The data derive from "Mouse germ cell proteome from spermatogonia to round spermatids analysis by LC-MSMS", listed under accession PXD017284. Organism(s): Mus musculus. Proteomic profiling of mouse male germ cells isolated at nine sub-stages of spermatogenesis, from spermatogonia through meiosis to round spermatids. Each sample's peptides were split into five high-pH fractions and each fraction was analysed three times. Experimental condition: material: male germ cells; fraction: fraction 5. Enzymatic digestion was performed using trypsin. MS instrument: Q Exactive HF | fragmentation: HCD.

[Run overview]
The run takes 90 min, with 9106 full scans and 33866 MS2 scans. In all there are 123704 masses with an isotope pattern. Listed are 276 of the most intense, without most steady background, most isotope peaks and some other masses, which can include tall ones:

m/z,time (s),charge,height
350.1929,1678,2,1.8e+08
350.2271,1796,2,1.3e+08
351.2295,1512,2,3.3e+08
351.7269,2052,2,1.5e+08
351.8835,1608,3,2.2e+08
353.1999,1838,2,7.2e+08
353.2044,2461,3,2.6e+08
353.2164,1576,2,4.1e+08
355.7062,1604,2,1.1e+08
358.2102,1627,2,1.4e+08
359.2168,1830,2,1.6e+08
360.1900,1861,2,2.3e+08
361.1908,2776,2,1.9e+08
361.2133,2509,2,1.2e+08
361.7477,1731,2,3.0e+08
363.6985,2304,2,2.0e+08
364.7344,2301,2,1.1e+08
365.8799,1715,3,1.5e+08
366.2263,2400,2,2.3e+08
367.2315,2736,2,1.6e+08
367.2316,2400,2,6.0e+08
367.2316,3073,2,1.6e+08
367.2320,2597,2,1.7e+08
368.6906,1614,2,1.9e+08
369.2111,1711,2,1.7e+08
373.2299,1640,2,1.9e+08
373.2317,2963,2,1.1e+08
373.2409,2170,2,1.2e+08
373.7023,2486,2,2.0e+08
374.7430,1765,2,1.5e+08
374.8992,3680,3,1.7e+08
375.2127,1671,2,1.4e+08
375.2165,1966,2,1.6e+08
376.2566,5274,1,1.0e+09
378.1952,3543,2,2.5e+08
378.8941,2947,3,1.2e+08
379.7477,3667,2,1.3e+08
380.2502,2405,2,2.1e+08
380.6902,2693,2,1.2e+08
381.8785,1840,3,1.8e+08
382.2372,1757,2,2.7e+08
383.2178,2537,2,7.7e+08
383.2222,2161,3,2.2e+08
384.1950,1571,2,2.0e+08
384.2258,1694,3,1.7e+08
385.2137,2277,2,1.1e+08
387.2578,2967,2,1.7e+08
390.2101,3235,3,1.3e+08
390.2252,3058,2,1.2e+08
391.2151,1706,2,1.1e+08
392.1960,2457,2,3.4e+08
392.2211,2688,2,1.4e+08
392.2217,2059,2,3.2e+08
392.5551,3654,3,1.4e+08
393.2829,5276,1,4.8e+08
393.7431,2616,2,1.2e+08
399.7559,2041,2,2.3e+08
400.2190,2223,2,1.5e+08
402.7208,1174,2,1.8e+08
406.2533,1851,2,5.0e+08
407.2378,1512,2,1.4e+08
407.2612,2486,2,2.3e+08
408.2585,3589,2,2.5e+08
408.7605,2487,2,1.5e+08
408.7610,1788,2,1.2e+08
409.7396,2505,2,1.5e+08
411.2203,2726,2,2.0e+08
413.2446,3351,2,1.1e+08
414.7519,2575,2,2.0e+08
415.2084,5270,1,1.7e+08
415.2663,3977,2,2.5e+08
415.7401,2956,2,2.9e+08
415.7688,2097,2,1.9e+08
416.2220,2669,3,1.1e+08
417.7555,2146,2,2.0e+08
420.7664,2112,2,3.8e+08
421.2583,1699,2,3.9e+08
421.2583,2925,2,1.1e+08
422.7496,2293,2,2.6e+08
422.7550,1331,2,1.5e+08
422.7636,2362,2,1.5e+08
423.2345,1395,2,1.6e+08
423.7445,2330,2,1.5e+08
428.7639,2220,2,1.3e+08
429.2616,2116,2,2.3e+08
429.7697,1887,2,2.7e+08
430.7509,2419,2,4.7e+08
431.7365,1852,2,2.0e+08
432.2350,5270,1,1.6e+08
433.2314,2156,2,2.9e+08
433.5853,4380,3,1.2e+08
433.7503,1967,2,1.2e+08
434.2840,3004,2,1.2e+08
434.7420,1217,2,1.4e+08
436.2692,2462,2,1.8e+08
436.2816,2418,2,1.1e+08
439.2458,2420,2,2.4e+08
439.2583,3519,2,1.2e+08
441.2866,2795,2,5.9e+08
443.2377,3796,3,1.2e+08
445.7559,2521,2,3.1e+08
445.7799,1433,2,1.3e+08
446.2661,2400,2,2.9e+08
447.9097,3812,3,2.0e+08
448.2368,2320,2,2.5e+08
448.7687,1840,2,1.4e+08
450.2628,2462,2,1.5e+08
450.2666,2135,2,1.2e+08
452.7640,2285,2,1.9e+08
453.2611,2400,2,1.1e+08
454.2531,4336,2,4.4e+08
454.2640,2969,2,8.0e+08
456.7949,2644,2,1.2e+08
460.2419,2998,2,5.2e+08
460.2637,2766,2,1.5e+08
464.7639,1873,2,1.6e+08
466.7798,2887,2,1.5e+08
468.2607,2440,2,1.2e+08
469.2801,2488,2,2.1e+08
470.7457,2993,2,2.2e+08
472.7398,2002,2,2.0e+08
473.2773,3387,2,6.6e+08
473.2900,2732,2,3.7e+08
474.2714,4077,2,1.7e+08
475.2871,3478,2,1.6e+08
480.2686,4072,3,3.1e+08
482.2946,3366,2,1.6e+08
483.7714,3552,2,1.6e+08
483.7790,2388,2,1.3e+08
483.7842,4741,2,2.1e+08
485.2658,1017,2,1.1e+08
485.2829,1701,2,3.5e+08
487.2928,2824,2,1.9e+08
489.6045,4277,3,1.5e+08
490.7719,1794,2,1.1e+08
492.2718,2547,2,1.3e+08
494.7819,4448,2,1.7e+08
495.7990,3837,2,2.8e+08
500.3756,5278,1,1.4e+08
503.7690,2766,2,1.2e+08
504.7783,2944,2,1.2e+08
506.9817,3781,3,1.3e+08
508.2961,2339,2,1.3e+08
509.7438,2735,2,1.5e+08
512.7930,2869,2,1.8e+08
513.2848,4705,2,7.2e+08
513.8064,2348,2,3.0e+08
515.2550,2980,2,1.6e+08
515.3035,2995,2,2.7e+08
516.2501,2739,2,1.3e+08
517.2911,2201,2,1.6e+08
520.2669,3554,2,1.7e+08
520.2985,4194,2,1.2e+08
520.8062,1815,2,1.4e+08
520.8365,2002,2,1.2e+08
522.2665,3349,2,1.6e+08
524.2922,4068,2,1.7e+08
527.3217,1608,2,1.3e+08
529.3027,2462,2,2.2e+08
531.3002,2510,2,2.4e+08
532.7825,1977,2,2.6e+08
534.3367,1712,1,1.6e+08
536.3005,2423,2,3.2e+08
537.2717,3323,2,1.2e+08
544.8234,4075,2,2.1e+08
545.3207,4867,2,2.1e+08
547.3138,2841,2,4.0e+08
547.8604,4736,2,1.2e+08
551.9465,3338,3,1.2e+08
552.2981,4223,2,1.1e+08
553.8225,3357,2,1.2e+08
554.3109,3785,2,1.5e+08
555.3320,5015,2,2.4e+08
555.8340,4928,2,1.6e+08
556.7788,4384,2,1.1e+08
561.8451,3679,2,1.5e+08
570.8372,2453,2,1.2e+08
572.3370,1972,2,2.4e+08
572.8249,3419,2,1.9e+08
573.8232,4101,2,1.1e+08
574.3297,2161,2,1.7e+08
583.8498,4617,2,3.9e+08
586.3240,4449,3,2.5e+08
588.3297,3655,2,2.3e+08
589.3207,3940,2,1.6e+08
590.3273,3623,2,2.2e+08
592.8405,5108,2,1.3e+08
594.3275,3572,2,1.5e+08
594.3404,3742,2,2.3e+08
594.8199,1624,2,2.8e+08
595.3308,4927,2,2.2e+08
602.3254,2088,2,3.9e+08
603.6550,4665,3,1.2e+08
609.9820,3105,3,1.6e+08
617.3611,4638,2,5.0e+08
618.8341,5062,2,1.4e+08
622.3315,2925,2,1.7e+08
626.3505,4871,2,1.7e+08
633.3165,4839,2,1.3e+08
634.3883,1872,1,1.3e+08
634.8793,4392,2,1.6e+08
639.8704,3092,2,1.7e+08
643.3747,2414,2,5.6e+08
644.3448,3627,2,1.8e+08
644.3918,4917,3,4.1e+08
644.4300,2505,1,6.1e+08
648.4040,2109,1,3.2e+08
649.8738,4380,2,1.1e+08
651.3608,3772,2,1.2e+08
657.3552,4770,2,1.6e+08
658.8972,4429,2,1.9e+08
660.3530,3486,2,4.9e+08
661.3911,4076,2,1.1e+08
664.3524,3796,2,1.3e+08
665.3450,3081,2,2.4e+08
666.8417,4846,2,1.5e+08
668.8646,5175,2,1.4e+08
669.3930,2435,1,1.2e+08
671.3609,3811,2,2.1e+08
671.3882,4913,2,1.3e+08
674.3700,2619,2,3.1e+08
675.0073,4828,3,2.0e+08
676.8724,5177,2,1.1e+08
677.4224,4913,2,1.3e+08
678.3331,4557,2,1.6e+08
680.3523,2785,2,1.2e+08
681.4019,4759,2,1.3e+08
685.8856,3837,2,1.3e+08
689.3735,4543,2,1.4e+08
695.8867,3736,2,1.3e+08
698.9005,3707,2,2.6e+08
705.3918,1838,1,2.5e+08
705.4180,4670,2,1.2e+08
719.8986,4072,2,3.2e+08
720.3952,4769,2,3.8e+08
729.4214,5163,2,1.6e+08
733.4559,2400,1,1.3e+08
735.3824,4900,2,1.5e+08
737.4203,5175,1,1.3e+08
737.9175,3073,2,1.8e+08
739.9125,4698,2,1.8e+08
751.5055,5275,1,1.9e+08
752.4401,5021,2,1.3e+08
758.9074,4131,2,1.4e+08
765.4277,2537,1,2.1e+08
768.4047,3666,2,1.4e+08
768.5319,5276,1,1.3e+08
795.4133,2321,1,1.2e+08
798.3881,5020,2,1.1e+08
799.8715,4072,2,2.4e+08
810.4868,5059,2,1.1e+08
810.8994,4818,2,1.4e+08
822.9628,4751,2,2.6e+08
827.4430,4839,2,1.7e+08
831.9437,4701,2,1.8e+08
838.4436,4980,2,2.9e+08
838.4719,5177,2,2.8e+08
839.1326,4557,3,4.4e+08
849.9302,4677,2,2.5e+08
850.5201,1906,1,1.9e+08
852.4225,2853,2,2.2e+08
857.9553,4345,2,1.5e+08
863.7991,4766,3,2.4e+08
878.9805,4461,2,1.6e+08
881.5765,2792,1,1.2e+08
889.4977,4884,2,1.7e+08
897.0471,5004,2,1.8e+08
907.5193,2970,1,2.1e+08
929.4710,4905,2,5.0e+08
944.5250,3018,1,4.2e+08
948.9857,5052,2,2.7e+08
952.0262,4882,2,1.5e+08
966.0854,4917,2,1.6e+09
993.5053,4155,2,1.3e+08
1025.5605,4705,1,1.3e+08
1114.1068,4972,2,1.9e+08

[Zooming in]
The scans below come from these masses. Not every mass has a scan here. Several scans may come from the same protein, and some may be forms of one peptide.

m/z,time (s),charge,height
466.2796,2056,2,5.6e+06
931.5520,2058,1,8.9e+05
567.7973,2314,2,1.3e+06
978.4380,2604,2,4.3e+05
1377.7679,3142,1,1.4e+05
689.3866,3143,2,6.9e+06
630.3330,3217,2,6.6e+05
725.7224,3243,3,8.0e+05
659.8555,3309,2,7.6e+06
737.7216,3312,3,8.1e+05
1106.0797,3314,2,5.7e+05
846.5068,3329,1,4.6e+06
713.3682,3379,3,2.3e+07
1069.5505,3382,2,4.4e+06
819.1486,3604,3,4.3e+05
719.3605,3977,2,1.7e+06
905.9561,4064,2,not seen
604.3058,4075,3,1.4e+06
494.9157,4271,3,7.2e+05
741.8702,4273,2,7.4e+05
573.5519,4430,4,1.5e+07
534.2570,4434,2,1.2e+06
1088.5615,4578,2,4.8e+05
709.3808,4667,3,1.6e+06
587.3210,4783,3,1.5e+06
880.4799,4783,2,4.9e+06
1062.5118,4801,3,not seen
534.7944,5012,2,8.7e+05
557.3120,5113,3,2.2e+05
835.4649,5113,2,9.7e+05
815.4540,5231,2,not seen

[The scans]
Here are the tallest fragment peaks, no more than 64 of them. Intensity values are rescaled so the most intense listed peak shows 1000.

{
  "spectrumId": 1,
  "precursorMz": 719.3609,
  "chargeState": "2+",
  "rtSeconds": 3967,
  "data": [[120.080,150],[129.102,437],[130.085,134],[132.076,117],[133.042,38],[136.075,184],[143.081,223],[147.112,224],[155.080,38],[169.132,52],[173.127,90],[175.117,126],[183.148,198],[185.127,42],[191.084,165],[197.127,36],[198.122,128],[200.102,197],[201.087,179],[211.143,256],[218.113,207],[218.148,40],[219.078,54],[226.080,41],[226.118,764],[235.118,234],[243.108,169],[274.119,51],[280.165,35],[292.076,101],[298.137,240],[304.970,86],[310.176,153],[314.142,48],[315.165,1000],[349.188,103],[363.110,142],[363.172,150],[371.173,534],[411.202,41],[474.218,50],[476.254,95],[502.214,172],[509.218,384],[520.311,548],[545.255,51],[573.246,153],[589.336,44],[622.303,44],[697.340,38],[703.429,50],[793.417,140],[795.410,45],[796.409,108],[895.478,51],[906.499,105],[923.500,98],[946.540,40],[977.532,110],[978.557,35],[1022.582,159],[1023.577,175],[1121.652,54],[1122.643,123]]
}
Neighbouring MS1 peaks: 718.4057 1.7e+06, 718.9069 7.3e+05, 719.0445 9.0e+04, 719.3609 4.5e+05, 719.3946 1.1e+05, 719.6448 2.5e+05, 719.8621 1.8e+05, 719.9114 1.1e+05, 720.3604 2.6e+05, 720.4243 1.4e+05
Peaks accounted for: y1-H2O = 129.102 | y1-NH3 = 130.085 | C(cam) immonium = 133.042 | Y immonium = 136.075 | y1 = 147.112 | a2 = 191.084 | b2 = 219.078 | y2 = 310.176 | y4 = 520.311 | y6 = 793.417 | y7 = 906.499 | y8 = 977.532
Ranked matches: {"SMNQAIC[+57.0215]IPLYK": 0.99}
From: Anaphase-promoting complex subunit 4 (Anapc4, Q91W96)

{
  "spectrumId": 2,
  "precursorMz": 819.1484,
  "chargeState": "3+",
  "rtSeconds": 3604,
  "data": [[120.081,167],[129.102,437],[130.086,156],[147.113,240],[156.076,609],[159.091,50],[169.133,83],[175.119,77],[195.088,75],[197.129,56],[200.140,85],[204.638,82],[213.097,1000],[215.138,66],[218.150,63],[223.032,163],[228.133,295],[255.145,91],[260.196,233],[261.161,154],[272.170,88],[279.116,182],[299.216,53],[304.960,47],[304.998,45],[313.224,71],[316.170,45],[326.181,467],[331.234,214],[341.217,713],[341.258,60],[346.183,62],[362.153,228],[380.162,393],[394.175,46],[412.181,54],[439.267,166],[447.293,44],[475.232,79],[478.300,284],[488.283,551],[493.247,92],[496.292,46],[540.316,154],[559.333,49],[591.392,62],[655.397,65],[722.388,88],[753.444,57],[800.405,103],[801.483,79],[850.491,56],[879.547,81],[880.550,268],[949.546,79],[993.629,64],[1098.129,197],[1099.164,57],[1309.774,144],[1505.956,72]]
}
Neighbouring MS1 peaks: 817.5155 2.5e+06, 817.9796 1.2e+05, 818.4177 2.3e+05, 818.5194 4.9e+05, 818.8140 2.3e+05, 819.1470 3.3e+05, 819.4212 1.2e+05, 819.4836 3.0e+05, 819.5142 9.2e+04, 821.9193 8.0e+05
Peaks accounted for: y1-H2O = 129.102 | y1-NH3 = 130.086 | y1 = 147.113 | b3-H2O 2+ = 175.119 | y2 = 260.196 | b4 = 496.292 | y12 2+ = 655.397 | b6 = 722.388 | y14 2+ = 753.444 | b7 = 850.491 | b8 = 949.546 | b20 2+ = 1098.129 | y12 = 1309.774
Ranked matches: {"RIPEPEKVPVPTVVRPSALELK isolated at M+1": 0.90}
From: Formin-like protein 1 (Fmnl1, Q9JL26)

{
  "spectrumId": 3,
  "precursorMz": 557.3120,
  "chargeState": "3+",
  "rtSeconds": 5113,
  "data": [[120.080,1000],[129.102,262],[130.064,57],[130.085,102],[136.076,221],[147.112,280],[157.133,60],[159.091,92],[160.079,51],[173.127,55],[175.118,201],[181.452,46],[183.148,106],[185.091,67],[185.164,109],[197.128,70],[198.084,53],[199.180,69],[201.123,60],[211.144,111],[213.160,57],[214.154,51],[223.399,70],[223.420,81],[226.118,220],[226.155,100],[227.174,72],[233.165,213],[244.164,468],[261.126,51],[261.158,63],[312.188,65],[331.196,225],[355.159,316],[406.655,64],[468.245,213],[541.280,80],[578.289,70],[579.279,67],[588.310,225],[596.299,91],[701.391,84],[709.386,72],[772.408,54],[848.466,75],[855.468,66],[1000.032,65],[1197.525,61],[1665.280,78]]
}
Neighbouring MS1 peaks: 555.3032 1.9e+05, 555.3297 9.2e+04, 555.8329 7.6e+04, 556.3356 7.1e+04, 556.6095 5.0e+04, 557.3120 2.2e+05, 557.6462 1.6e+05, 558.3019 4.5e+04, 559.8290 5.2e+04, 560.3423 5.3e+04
Peaks accounted for: F immonium = 120.080 | y1-H2O = 129.102 | y1-NH3 = 130.085 | y1 = 147.112 | W immonium = 159.091 | int LP-CO = 183.148 | int SP = 185.091 | int II-CO = 199.180 | int LP = 211.144 | a2 = 214.154 | int PQ = 226.118 | y2-H2O = 226.155 | int II = 227.174 | int IF-CO = 233.165 | y2 = 244.164 | int IF = 261.158 | y3 = 331.196 | int PQE = 355.159 | int LPQE = 468.245 | b5-H2O = 578.289 | b5-NH3 = 579.279 | y5 = 588.310 | b5 = 596.299 | y6 = 701.391 | b6 = 709.386 | y7 = 848.466
Ranked matches: {"QLPQEIIFLAWSPK": 0.99}
From: Anaphase-promoting complex subunit 4 (Anapc4, Q91W96)

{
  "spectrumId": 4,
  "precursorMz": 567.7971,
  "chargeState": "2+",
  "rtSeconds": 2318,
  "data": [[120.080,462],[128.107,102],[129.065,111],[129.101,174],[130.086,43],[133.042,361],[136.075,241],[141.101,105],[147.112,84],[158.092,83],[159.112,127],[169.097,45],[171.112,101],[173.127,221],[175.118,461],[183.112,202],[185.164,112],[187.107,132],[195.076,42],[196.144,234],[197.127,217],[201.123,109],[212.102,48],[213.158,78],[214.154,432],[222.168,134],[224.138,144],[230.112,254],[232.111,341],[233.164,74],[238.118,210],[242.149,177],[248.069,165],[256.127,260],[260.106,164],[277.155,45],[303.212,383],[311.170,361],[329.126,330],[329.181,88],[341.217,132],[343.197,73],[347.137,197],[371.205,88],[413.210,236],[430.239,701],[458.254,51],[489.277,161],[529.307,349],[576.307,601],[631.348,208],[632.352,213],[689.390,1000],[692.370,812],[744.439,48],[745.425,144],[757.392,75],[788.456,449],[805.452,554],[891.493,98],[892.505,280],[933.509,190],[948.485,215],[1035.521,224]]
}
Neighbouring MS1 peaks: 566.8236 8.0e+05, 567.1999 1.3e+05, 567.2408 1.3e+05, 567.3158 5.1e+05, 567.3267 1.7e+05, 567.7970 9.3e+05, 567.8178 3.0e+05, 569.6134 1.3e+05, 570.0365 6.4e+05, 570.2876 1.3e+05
Peaks accounted for: C(cam) immonium = 133.042 | y1-NH3 = 158.092 | a2 = 159.112 | b2-H2O = 169.097 | y1 = 175.118 | b2 = 187.107 | b3-H2O = 329.126 | b3 = 347.137 | y4 = 489.277 | y5 = 576.307 | y6 = 689.390 | y7 = 788.456 | y8 = 948.485 | y9 = 1035.521
Ranked matches: {"VSC[+57.0215]VLSSNLR": 0.99}
From: Anaphase-promoting complex subunit 4 (Anapc4, Q91W96)

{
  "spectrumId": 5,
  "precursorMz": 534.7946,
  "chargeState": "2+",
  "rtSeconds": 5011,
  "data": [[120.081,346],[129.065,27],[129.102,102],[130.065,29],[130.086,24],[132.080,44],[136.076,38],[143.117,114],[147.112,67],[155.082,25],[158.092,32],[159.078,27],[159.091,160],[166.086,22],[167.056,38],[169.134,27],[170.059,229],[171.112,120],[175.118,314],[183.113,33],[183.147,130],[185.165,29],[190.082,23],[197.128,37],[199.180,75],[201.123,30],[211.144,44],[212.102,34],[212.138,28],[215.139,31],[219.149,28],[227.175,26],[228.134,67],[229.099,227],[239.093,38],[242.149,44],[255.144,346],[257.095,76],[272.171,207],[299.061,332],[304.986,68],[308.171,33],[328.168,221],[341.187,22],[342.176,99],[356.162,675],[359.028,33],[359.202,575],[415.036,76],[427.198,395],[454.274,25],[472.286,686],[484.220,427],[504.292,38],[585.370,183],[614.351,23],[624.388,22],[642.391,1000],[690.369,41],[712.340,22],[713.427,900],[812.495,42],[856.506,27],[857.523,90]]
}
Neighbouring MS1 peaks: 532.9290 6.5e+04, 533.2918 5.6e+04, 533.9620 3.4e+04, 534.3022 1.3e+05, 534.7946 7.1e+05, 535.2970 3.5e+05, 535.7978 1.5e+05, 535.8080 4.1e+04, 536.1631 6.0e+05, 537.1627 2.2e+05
Peaks accounted for: int AG = 129.065 | int VA-CO = 143.117 | y1-NH3 = 158.092 | int VA = 171.112 | y1 = 175.118 | int LS-H2O = 183.113 | int LL-CO = 199.180 | int LS = 201.123 | int LL = 227.175 | int VAG = 228.134 | a2 = 229.099 | int AGL = 242.149 | y2-NH3 = 255.144 | b2 = 257.095 | y2 = 272.171 | a3 = 328.168 | y3-NH3 = 342.176 | b3 = 356.162 | y3 = 359.202 | b4 = 427.198 | y4-H2O = 454.274 | y4 = 472.286 | b5 = 484.220 | y5 = 585.370 | y6 = 642.391 | y7 = 713.427 | y8 = 812.495
Ranked matches: {"C[+39.9949]LVAGLLSPR": 0.75}
From: Protein ELYS (Ahctf1, Q8CJF7), if the peptide is right

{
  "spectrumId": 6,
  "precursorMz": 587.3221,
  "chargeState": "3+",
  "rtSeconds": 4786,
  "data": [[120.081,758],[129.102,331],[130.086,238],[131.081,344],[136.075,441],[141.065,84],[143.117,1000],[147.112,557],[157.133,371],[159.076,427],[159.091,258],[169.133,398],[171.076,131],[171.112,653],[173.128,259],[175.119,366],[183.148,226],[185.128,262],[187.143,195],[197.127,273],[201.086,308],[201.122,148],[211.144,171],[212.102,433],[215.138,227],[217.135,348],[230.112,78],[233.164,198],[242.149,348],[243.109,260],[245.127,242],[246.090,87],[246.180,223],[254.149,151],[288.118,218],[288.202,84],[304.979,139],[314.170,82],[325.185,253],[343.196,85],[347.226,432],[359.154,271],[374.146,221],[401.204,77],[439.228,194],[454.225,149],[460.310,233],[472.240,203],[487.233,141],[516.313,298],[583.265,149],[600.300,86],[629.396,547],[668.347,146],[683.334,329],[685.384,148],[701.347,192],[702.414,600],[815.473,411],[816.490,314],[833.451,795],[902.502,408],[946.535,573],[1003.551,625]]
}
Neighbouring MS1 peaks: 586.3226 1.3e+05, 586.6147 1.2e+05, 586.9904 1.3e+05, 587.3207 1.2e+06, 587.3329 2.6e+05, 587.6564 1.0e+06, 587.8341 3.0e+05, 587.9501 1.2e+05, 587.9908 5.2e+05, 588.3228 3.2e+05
Peaks accounted for: y1-H2O = 129.102 | y1-NH3 = 130.086 | a2 = 131.081 | b2-H2O = 141.065 | y1 = 147.112 | b2 = 159.076 | b3-H2O = 212.102 | b3 = 230.112 | y2 = 246.180 | int SAE = 288.118 | int AEL = 314.170 | y6-NH3 2+ = 343.196 | y3 = 347.226 | b4 = 359.154 | int MNQ = 374.146 | int SAEL = 401.204 | b5-H2O = 454.225 | y4 = 460.310 | b5 = 472.240 | int LMNQ = 487.233 | b6-NH3 = 583.265 | b6 = 600.300 | b7-H2O = 683.334 | y6-NH3 = 685.384 | b7 = 701.347 | y6 = 702.414 | y7 = 833.451 | y8 = 946.535
Ranked matches: {"ASAELQTLLMNQLTVK": 0.99}
From: Anaphase-promoting complex subunit 4 (Anapc4, Q91W96)

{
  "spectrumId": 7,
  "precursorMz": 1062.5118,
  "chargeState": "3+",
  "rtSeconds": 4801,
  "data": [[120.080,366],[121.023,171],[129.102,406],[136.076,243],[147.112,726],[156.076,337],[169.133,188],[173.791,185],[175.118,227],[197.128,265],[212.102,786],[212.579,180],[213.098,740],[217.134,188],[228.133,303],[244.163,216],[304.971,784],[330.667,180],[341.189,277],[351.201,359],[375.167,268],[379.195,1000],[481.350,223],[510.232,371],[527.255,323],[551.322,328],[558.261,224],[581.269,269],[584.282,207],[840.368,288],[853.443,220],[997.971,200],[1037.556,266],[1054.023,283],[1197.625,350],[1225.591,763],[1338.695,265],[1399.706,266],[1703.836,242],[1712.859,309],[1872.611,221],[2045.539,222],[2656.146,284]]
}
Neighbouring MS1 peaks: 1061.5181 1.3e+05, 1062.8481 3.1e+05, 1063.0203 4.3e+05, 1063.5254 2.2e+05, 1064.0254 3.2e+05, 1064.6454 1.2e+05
Peaks accounted for: F immonium = 120.080 | y1-H2O = 129.102 | Y immonium = 136.076 | y1 = 147.112 | a2 = 169.133 | b2 = 197.128 | y3 = 341.189 | int PFGQP = 527.255 | y5 = 551.322 | b6 = 584.282 | y10 = 1037.556 | y12 = 1225.591 | y13 = 1338.695 | y16 = 1712.859
Ranked matches: {"VPAC[+57.0215]GVSSLNEMINPNYIGMGPFGQPLHGK isolated at M+1": 0.90}
From: Phosphatidylinositol 3,4,5-trisphosphate 5-phosphatase 1 (Inpp5d, Q9ES52)

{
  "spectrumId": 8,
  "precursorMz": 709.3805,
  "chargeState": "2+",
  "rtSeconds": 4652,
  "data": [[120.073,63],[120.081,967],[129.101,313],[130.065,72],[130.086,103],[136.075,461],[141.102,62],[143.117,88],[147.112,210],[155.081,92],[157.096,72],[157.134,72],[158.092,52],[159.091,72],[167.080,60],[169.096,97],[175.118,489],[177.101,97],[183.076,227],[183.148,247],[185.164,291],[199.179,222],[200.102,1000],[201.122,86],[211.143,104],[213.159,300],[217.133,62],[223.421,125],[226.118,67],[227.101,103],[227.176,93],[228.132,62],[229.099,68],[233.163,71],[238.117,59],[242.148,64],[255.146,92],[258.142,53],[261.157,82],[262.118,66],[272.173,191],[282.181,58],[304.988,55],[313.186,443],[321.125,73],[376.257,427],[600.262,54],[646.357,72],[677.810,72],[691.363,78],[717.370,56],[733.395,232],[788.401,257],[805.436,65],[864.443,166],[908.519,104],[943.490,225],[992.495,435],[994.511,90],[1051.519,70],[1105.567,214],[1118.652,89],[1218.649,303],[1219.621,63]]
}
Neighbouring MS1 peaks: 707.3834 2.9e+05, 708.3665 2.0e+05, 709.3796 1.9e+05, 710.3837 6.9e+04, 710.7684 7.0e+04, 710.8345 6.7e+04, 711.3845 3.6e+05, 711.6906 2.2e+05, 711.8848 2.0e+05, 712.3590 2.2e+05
Peaks accounted for: y1-NH3 = 158.092 | W immonium = 159.091 | y1 = 175.118 | b2-NH3 = 183.076 | b2 = 200.102 | b3 = 313.186 | y5 = 646.357 | y6 = 733.395 | y7 = 864.443 | y8 = 992.495 | y9 = 1105.567 | y10 = 1218.649
Ranked matches: {"AQLIQMSWATLR": 0.99}
From: Ras-associating and dilute domain-containing protein (Radil, Q69Z89)

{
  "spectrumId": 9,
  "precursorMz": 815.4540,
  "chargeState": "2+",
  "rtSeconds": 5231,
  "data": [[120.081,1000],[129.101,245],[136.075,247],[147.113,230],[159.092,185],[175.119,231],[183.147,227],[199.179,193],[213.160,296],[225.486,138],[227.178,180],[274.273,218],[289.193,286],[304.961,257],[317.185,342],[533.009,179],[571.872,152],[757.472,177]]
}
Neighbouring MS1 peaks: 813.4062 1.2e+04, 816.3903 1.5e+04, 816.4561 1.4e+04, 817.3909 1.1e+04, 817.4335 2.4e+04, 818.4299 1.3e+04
Peaks accounted for: nothing assigned
Ranked matches: no peptide assigned

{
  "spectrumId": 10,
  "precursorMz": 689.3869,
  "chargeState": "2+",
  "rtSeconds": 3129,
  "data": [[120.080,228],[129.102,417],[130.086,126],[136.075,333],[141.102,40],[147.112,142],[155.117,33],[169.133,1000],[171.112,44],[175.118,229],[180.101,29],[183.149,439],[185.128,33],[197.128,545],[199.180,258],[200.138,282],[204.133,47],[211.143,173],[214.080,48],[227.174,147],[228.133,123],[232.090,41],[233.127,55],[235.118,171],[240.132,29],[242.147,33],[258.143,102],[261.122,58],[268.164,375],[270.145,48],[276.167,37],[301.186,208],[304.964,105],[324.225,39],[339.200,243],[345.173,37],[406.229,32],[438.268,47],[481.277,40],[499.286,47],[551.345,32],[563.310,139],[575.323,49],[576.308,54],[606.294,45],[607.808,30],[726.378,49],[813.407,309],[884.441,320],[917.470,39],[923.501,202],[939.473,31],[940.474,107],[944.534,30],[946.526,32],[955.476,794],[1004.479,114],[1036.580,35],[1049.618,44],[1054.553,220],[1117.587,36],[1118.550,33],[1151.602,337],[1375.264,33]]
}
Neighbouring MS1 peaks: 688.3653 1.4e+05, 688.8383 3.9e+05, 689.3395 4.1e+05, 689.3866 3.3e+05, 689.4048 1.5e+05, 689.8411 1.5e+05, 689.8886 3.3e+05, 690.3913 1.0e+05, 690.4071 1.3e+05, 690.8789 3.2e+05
Peaks accounted for: Y immonium = 136.075 | y1 = 175.118 | a2 = 199.180 | b2 = 227.174 | int VAA = 242.147 | int PVA = 268.164 | y2 = 276.167 | b3 = 324.225 | int PVAA = 339.200 | y5 = 563.310 | y11 2+ = 576.308 | y6 = 726.378 | y7 = 813.407 | y8 = 884.441 | y9 = 955.476 | y10 = 1054.553 | y11 = 1151.602
Ranked matches: {"ILPVAASYSTVTR": 0.99}
From: Gamma-tubulin complex component 2 (Tubgcp2, Q921G8)

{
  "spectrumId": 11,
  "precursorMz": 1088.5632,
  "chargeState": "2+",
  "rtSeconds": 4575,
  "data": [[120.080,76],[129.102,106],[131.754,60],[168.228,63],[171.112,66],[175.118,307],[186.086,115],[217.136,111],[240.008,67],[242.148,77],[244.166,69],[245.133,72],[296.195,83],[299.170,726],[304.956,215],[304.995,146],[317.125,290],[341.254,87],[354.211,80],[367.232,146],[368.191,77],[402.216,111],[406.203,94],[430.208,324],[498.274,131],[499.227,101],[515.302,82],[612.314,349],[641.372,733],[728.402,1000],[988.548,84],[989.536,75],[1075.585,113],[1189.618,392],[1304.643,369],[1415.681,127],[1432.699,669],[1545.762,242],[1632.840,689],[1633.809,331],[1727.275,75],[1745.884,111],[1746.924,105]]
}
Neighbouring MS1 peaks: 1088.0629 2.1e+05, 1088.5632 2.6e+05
Peaks accounted for: F immonium = 120.080 | b2 = 171.112 | y1 = 175.118 | int GQ = 186.086 | int ML-CO = 217.136 | int IQ = 242.148 | int ML = 245.133 | b3 = 299.170 | int GQM = 317.125 | a4 = 402.216 | b4 = 430.208 | b6-H2O = 612.314 | y5 = 641.372 | y6 = 728.402 | y8 = 988.548 | y9 = 1075.585 | y10 = 1189.618 | y11 = 1304.643 | y12-NH3 = 1415.681 | y12 = 1432.699 | y14 = 1632.840 | y15 = 1745.884
Ranked matches: {"IGQMLSIQDNSFISPQLQR isolated at M+1": 0.99}
From: Atypical kinase COQ8B, mitochondrial (Coq8b, Q566J8)

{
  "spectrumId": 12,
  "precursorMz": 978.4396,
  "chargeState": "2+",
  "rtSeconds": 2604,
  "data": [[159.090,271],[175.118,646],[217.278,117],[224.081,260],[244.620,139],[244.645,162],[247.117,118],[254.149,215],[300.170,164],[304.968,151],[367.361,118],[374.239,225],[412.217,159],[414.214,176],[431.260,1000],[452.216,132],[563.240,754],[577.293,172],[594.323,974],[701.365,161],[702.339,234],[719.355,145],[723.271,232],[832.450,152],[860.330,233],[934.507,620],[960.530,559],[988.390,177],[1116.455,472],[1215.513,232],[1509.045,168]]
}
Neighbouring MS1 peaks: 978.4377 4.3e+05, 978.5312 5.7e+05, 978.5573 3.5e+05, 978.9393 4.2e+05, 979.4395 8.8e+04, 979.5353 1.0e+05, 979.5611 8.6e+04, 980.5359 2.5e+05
Peaks accounted for: W immonium = 159.090 | y1 = 175.118 | b2 = 300.170 | b3 = 414.214 | y4 = 563.240 | y5 = 723.271 | y6 = 860.330 | y7 = 988.390 | y8 = 1116.455 | y9 = 1215.513
Ranked matches: {"WLNAQQVQQHC[+57.0215]PMC[+57.0215]R": 0.99}
From: Anaphase-promoting complex subunit 11 (Anapc11, Q9CPX9)

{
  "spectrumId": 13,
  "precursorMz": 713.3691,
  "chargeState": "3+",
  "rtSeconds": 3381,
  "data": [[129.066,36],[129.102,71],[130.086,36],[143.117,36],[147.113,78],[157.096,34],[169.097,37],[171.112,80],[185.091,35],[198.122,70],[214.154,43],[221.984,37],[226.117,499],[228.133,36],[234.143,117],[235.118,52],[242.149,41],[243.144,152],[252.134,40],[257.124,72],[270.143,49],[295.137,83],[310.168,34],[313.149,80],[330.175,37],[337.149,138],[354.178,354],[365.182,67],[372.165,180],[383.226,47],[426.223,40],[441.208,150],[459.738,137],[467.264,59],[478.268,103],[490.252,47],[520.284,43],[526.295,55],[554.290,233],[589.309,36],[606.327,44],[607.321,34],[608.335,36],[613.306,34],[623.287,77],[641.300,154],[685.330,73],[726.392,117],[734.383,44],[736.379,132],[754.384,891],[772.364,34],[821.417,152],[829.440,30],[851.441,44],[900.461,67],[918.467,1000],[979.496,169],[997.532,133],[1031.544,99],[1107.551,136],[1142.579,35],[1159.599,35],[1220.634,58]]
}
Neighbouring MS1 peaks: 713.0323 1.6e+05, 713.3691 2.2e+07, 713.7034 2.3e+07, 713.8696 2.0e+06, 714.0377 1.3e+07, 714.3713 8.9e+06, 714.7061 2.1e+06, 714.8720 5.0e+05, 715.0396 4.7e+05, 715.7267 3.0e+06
Peaks accounted for: y1-H2O = 129.102 | y1-NH3 = 130.086 | y1 = 147.113 | int PS-CO = 157.096 | int PS = 185.091 | int PQ-CO = 198.122 | int QL-CO = 214.154 | int PQ = 226.117 | y2 = 234.143 | int HP = 235.118 | int QL = 242.149 | int PTA-H2O = 252.134 | int QQ = 257.124 | int PTA = 270.143 | int PSQ-H2O = 295.137 | int PSQ = 313.149 | int PQQ = 354.178 | y3 = 365.182 | b3 = 372.165 | int PTAL = 383.226 | b8 2+ = 426.223 | int PSQQ = 441.208 | y8 2+ = 459.738 | y4 = 478.268 | b9 2+ = 490.252 | int PSQQL = 554.290 | y5 = 606.327 | int PTALPQ = 608.335 | a6 = 613.306 | b6-H2O = 623.287 | b6 = 641.300 | int PSQQLM = 685.330 | a7 = 726.392 | y6 = 734.383 | b7-H2O = 736.379 | b7 = 754.384 | y7 = 821.417 | b8 = 851.441 | y8-H2O = 900.461 | y8 = 918.467 | b9 = 979.496 | y9 = 1031.544 | b10 = 1107.551 | y10-NH3 = 1142.579 | y10 = 1159.599 | b11 = 1220.634
Ranked matches: {"FSHPTALPQQLPSQQLMSK": 0.99}
From: La-related protein 1 (Larp1, Q6ZQ58)

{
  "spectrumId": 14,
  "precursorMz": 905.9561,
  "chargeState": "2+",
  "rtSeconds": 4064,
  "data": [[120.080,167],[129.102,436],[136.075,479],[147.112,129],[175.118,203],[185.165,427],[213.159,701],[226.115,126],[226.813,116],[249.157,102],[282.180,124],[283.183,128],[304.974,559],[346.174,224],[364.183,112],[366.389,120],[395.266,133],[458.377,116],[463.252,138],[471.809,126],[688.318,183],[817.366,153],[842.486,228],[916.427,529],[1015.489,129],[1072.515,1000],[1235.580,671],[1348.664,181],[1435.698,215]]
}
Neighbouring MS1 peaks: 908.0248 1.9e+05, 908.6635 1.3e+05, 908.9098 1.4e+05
Peaks accounted for: Y immonium = 136.075 | y1 = 175.118 | a2 = 185.165 | b2 = 213.159 | int LYS-H2O = 346.174 | int LYS = 364.183 | b4 = 463.252 | y6 = 688.318 | y7 = 817.366 | y8 = 916.427 | y9 = 1015.489 | y10 = 1072.515 | y11 = 1235.580 | y12 = 1348.664 | y13 = 1435.698
Ranked matches: {"VLYSLYGVVEHSGTMR": 0.99}
From: Ubiquitin carboxyl-terminal hydrolase 16 (Usp16, Q99LG0)

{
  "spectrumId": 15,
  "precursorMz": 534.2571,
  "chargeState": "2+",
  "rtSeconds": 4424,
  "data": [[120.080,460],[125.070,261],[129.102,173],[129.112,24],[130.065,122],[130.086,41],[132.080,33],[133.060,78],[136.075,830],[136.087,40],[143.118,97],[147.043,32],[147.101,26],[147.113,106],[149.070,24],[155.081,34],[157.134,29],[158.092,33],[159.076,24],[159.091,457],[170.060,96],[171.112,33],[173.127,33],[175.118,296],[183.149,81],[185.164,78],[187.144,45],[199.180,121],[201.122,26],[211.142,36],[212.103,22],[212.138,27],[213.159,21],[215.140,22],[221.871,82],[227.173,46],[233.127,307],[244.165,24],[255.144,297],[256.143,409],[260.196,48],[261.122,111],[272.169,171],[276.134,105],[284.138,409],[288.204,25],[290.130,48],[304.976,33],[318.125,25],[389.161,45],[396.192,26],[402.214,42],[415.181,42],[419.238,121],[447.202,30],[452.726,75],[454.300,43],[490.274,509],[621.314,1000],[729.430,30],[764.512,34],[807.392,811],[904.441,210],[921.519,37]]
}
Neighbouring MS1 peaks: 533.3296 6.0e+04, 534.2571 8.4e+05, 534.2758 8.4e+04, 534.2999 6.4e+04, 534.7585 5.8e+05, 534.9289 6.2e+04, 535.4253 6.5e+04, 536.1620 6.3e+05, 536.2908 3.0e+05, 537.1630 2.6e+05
Peaks accounted for: F immonium = 120.080 | R immonium = 129.112 | Y immonium = 136.075 | y1-NH3 = 158.092 | W immonium = 159.091 | y1 = 175.118 | a2 = 233.127 | y2-NH3 = 255.144 | int PW-CO = 256.143 | b2 = 261.122 | y2 = 272.169 | int PW = 284.138 | int WM-CO = 290.130 | int WM = 318.125 | int WMA = 389.161 | y3-NH3 = 402.214 | int PWM = 415.181 | y3 = 419.238 | b3 = 447.202 | y7 2+ = 452.726 | y4 = 490.274 | y5 = 621.314 | y6 = 807.392 | y7 = 904.441
Ranked matches: {"YPWMAFPR": 0.99}
From: CCR4-NOT transcription complex subunit 4 (Cnot4, Q8BT14)

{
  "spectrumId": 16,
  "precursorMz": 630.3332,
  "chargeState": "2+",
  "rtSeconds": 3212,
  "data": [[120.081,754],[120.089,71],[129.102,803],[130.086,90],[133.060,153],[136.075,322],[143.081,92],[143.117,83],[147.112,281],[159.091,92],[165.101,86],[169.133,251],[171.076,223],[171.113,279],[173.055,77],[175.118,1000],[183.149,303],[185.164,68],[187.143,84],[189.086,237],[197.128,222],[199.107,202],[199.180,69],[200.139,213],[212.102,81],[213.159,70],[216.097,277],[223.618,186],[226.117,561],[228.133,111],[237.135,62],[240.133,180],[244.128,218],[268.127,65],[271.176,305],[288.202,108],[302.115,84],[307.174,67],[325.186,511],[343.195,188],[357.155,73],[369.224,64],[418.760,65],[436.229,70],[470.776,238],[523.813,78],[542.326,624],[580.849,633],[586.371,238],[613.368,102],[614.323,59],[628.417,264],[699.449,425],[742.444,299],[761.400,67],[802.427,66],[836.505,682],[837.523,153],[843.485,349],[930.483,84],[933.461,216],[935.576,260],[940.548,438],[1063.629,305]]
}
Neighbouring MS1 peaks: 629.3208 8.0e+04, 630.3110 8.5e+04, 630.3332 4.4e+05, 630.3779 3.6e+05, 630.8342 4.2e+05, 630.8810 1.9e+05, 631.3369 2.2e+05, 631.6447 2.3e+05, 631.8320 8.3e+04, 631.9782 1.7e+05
Peaks accounted for: y1-H2O = 129.102 | y1-NH3 = 130.086 | y1 = 147.112 | b2-H2O = 171.076 | b2 = 189.086 | y2-H2O = 200.139 | b3-H2O = 302.115 | y9 2+ = 470.776 | y5 = 542.326 | y7 = 742.444 | y8 = 843.485 | y9 = 940.548
Ranked matches: {"STMPTSLPNLAK": 0.95}
From: Neurogenic locus notch homolog protein 2 (Notch2, O35516)
Probably mixed in: VPQVHALNILR (2+), giving y1 = 175.118 | b2 = 197.128 | y2 = 288.202 | b3 = 325.186 | y5 = 628.417 | y6 = 699.449 | y7 = 836.505 | y8 = 935.576 | y9 = 1063.629

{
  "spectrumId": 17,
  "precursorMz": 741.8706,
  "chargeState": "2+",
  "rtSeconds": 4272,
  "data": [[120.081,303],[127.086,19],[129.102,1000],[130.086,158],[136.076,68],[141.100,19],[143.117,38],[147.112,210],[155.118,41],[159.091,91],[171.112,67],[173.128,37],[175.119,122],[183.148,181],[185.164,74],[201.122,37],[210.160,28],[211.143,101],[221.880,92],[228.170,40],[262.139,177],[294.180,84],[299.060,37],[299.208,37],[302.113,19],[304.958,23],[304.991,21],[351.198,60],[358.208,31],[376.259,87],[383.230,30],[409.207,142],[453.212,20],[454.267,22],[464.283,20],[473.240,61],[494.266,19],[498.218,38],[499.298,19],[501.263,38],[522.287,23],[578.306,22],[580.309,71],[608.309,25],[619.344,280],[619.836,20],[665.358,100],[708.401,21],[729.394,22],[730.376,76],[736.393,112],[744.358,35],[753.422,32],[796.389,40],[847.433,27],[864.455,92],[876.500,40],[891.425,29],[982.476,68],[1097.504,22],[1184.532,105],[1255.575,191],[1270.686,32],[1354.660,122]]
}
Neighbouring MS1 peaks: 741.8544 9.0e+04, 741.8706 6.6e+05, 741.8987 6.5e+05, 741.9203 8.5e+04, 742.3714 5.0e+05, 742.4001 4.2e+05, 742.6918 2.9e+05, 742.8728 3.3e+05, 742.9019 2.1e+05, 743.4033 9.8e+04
Peaks accounted for: F immonium = 120.081 | y1-H2O = 129.102 | y1-NH3 = 130.086 | y1 = 147.112 | W immonium = 159.091 | b2-H2O = 210.160 | b2-NH3 = 211.143 | b2 = 228.170 | y2 = 294.180 | b3 = 299.208 | y3 = 351.198 | b8 2+ = 453.212 | y4 = 464.283 | b5 = 501.263 | y6 = 665.358 | y7 = 796.389 | y8 = 982.476 | y9 = 1097.504 | y10 = 1184.532 | y11 = 1255.575 | y12 = 1354.660
Ranked matches: {"KVASDWMSNLGFK": 0.99}
From: Formin-like protein 1 (Fmnl1, Q9JL26)

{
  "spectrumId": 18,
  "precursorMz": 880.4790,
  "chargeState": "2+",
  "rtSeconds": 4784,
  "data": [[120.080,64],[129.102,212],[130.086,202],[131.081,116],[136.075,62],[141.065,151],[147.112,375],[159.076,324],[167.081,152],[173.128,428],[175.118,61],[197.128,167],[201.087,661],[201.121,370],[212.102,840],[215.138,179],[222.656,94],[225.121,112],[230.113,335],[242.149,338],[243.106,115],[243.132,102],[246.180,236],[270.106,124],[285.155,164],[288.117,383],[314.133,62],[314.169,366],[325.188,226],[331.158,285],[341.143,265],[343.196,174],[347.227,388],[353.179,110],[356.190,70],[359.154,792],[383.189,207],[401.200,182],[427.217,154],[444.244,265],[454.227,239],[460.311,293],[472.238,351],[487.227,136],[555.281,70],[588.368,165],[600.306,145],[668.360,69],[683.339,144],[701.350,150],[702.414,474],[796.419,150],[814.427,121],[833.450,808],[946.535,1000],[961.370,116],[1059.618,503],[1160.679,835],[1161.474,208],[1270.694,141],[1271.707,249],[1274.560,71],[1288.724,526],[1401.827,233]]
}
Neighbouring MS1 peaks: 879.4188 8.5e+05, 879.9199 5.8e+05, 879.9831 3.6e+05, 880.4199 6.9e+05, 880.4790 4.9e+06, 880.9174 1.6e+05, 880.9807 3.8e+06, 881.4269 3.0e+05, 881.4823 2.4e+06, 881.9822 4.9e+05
The same neutral mass as scan 6, in a different charge state and at about the same time. Recurring here: scan 6's b7, y1, y2, y3, y4, y6, y7 and y8.
Peaks accounted for: y1-H2O = 129.102 | y1-NH3 = 130.086 | a2 = 131.081 | b2-H2O = 141.065 | y1 = 147.112 | b2 = 159.076 | int TV-CO = 173.128 | int TL-H2O = 197.128 | int AE = 201.087 | int TV = 201.121 | b3-H2O = 212.102 | int TL = 215.138 | int EL-H2O = 225.121 | b3 = 230.113 | int LQ = 242.149 | int NQ = 243.106 | int EL = 243.132 | y2 = 246.180 | int SAE-H2O = 270.106 | int SAE = 288.117 | int AEL = 314.169 | int LQT-H2O = 325.188 | a4 = 331.158 | b4-H2O = 341.143 | int LQT = 343.196 | y3 = 347.227 | int NQL = 356.190 | b4 = 359.154 | int SAEL = 401.200 | a5 = 444.244 | b5-H2O = 454.227 | y4 = 460.311 | b5 = 472.238 | y5 = 588.368 | b7-H2O = 683.339 | b7 = 701.350 | y6 = 702.414 | b8-H2O = 796.419 | b8 = 814.427 | y7 = 833.450 | y8 = 946.535 | y9 = 1059.618 | y11-NH3 = 1271.707 | y11 = 1288.724
Ranked matches: {"ASAELQTLLMNQLTVK": 0.99}
From: Anaphase-promoting complex subunit 4 (Anapc4, Q91W96)

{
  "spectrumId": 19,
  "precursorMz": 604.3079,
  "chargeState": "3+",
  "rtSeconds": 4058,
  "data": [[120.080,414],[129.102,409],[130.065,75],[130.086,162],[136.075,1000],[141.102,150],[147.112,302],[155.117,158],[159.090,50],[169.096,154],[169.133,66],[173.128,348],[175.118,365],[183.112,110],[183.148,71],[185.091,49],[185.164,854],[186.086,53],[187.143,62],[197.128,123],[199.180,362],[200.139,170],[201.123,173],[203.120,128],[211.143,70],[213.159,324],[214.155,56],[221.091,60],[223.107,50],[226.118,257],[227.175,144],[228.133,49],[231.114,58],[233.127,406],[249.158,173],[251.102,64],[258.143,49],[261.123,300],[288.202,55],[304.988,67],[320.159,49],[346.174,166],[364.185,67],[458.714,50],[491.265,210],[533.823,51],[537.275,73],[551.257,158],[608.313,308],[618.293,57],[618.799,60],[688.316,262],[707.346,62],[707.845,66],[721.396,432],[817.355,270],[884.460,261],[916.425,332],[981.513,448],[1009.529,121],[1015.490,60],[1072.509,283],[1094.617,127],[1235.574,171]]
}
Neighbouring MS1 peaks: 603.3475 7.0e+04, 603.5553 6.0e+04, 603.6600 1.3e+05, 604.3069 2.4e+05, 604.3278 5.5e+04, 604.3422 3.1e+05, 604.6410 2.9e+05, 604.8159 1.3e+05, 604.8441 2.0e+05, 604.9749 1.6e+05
Same neutral mass as scan 14, in a different charge state and at about the same time. Recurring here: scan 14's b2, y1, y6, y7, y8, y9, y10 and y11.
Peaks accounted for: Y immonium = 136.075 | y1 = 175.118 | a2 = 185.164 | b2 = 213.159 | int YGV = 320.159 | int LYS-H2O = 346.174 | int LYS = 364.185 | y8 2+ = 458.714 | y5 = 551.257 | y11 2+ = 618.293 | y11 2+ iso1 = 618.799 | y6 = 688.316 | b6-H2O = 721.396 | y7 = 817.355 | y8 = 916.425 | y9 = 1015.490 | y10 = 1072.509 | y11 = 1235.574
Ranked matches: {"VLYSLYGVVEHSGTMR": 0.99}
From: Ubiquitin carboxyl-terminal hydrolase 16 (Usp16, Q99LG0)

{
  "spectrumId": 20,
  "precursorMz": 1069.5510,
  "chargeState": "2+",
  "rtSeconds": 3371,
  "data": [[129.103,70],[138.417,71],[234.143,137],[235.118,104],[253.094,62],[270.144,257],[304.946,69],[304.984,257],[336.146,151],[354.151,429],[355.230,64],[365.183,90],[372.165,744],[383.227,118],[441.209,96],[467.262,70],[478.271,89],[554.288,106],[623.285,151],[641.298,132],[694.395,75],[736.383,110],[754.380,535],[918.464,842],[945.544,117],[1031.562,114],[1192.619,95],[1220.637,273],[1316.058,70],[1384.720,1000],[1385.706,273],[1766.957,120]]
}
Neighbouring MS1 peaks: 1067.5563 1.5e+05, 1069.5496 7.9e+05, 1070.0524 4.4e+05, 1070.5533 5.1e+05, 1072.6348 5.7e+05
The same neutral mass as scan 13, in a different charge state and at about the same time. Shared peaks include that scan's b6, b7, b11, y2, y3, y4, y8 and y9.
Peaks accounted for: y1-H2O = 129.103 | y2 = 234.143 | int HP = 235.118 | int PTA = 270.144 | b3-H2O = 354.151 | y3 = 365.183 | b3 = 372.165 | int PTAL = 383.227 | int PSQQ = 441.209 | int LPQQ = 467.262 | y4 = 478.271 | b10 2+ = 554.288 | b6-H2O = 623.285 | b6 = 641.298 | b7-H2O = 736.383 | b7 = 754.380 | y8 = 918.464 | y9 = 1031.562 | b11 = 1220.637 | y12 = 1384.720 | y16 = 1766.957
Ranked matches: {"FSHPTALPQQLPSQQLMSK": 0.90}
From: La-related protein 1 (Larp1, Q6ZQ58)

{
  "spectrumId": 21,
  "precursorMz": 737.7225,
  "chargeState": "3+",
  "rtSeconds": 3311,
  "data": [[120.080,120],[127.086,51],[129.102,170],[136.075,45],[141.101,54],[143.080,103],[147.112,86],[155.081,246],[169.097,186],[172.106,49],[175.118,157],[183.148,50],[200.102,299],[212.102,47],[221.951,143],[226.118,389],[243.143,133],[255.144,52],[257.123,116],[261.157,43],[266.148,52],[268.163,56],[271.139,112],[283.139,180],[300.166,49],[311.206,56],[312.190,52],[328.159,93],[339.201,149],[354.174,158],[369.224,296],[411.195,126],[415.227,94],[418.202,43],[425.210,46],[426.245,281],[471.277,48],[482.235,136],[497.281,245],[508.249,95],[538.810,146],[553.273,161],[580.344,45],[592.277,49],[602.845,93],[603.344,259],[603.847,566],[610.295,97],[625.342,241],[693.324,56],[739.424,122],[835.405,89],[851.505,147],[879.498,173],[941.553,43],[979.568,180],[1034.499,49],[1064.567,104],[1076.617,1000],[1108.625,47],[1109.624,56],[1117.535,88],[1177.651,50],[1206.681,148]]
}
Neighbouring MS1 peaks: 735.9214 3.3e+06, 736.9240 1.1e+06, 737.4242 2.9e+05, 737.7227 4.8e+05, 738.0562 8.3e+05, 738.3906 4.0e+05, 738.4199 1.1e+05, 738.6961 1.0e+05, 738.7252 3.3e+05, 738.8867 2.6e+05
Peaks accounted for: int GP-CO = 127.086 | b2 = 143.080 | int GP = 155.081 | a3 = 172.106 | y1 = 175.118 | b3 = 200.102 | int GPG = 212.102 | int PQ = 226.118 | a4 = 243.143 | y2-NH3 = 255.144 | int QQ = 257.123 | b4 = 271.139 | int GPQ = 283.139 | a5 = 300.166 | b5 = 328.159 | int PGAL = 339.201 | int PQQ = 354.174 | y3 = 369.224 | int GPQQ = 411.195 | b6 = 425.210 | y4 = 426.245 | b7 = 482.235 | y5 = 497.281 | int PGAGPQ = 508.249 | y11 2+ = 538.810 | b8 = 553.273 | int PGALLQ = 580.344 | b9-H2O = 592.277 | b9 = 610.295 | y6 = 625.342 | b11 = 835.405 | y8 = 851.505 | y10 = 979.568 | b13 = 1034.499 | y11 = 1076.617 | b14-H2O = 1117.535 | y12 = 1177.651
Ranked matches: {"AAGAGPGAGPQQATPGALLQAGPPR": 0.99}
From: U5 small nuclear ribonucleoprotein 40 kDa protein (Snrnp40, Q6PE01)

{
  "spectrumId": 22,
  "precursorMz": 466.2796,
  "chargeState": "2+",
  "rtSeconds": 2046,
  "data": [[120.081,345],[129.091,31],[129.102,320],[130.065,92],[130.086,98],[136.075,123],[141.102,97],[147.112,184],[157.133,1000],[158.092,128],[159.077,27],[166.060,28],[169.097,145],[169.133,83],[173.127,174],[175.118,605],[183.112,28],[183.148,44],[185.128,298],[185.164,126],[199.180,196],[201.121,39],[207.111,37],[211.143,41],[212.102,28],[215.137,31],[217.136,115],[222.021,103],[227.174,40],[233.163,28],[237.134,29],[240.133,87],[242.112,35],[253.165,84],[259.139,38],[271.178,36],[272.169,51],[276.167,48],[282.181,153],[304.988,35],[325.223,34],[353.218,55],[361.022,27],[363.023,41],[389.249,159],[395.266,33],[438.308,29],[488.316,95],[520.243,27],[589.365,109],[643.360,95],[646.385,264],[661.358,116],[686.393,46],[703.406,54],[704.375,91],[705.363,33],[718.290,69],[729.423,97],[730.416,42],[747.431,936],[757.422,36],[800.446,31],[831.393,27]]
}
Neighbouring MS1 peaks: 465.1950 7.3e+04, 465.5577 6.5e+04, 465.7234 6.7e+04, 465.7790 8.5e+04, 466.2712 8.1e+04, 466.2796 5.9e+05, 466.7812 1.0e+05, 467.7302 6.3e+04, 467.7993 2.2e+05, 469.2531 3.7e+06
Peaks accounted for: a2 = 157.133 | y1-NH3 = 158.092 | int TG = 159.077 | int TV-CO = 173.127 | y1 = 175.118 | int TV-H2O = 183.112 | b2 = 185.128 | int TV = 201.121 | int IT = 215.137 | y2-NH3 = 259.139 | y2 = 276.167 | y3 = 389.249 | y4 = 488.316 | y5 = 589.365 | y6 = 646.385 | y7-H2O = 729.423 | y7 = 747.431
Ranked matches: {"AITGTVLTR": 0.99}
From: Protein ELYS (Ahctf1, Q8CJF7)

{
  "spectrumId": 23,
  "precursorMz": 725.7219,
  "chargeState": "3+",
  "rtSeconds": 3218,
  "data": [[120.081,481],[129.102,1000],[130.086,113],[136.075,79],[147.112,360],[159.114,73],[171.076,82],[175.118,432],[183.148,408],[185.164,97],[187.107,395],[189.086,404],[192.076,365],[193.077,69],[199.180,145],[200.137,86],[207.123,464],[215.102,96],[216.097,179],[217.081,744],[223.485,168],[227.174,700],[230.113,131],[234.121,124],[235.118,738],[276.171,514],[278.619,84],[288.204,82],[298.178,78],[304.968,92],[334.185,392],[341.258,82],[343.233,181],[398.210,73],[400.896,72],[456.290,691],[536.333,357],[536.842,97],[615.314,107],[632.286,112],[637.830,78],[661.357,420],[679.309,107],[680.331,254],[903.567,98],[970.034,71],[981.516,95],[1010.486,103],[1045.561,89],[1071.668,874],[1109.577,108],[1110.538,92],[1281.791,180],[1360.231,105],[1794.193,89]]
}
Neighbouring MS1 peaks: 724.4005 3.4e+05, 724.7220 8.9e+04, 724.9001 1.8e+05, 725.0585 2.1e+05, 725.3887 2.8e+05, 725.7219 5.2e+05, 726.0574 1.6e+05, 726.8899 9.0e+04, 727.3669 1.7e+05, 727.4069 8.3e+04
Peaks accounted for: y1-H2O = 129.102 | y1-NH3 = 130.086 | y1 = 147.112 | a2 = 189.086 | b2 = 217.081 | y3 = 343.233 | y10 2+ = 536.333 | y8 = 903.567 | y10 = 1071.668 | y12 = 1281.791
Ranked matches: {"SEMSQQTTPIPAPRPPLPVK isolated at M+1": 0.90}
From: Phosphatidylinositol 3,4,5-trisphosphate 5-phosphatase 1 (Inpp5d, Q9ES52)

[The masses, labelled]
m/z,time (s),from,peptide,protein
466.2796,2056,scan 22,AITGTVLTR,Ahctf1
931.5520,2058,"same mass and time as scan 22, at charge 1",AITGTVLTR,Ahctf1
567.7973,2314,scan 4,VSC[+57.0215]VLSSNLR,Anapc4
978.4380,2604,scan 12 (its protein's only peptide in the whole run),WLNAQQVQQHC[+57.0215]PMC[+57.0215]R,Anapc11 (rests on one peptide)
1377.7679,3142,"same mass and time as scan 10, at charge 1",ILPVAASYSTVTR,Tubgcp2
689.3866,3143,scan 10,ILPVAASYSTVTR,Tubgcp2
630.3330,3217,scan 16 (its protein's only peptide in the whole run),STMPTSLPNLAK,Notch2 (rests on one peptide)
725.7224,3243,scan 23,SEMSQQTTPIPAPRPPLPVK isolated at M+1,Inpp5d
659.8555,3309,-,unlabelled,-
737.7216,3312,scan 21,AAGAGPGAGPQQATPGALLQAGPPR,Snrnp40
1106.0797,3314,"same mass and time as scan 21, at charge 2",AAGAGPGAGPQQATPGALLQAGPPR,Snrnp40
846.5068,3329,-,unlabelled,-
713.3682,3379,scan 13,FSHPTALPQQLPSQQLMSK,Larp1
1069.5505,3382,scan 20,FSHPTALPQQLPSQQLMSK,Larp1
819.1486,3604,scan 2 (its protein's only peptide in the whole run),RIPEPEKVPVPTVVRPSALELK isolated at M+1,Fmnl1 (rests on one peptide)
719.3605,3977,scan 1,SMNQAIC[+57.0215]IPLYK,Anapc4
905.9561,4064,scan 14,VLYSLYGVVEHSGTMR,Usp16
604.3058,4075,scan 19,VLYSLYGVVEHSGTMR,Usp16
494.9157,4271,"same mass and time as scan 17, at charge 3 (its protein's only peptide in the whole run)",KVASDWMSNLGFK,Fmnl1 (rests on one peptide)
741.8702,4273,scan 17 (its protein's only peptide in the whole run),KVASDWMSNLGFK,Fmnl1 (rests on one peptide)
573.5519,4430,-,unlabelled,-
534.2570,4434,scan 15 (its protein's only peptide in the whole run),YPWMAFPR,Cnot4 (rests on one peptide)
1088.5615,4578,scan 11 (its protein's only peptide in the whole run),IGQMLSIQDNSFISPQLQR isolated at M+1,Coq8b (rests on one peptide)
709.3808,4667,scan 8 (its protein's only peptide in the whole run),AQLIQMSWATLR,Radil (rests on one peptide)
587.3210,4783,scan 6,ASAELQTLLMNQLTVK,Anapc4
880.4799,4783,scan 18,ASAELQTLLMNQLTVK,Anapc4
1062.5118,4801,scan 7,VPAC[+57.0215]GVSSLNEMINPNYIGMGPFGQPLHGK isolated at M+1,Inpp5d
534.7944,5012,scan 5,C[+39.9949]LVAGLLSPR (uncertain),"Ahctf1, if the peptide is right"
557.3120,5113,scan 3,QLPQEIIFLAWSPK,Anapc4
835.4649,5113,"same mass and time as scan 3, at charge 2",QLPQEIIFLAWSPK,Anapc4
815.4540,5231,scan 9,unlabelled,-

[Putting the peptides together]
- Scans 1, 3, 4, 6 and 18: 4 peptides of Anaphase-promoting complex subunit 4 (Anapc4, Q91W96). These scans cover residues 18-31, 313-328, 547-558 and 730-739 of its 807 residues.
- Scans 2 and 17: 2 peptides of Formin-like protein 1 (Fmnl1, Q9JL26). These scans cover residues 99-111 and 457-478 of its 1094 residues.
- Scans 7 and 23: 2 peptides of Phosphatidylinositol 3,4,5-trisphosphate 5-phosphatase 1 (Inpp5d, Q9ES52). These scans cover residues 902-931 and 1132-1151 of its 1191 residues.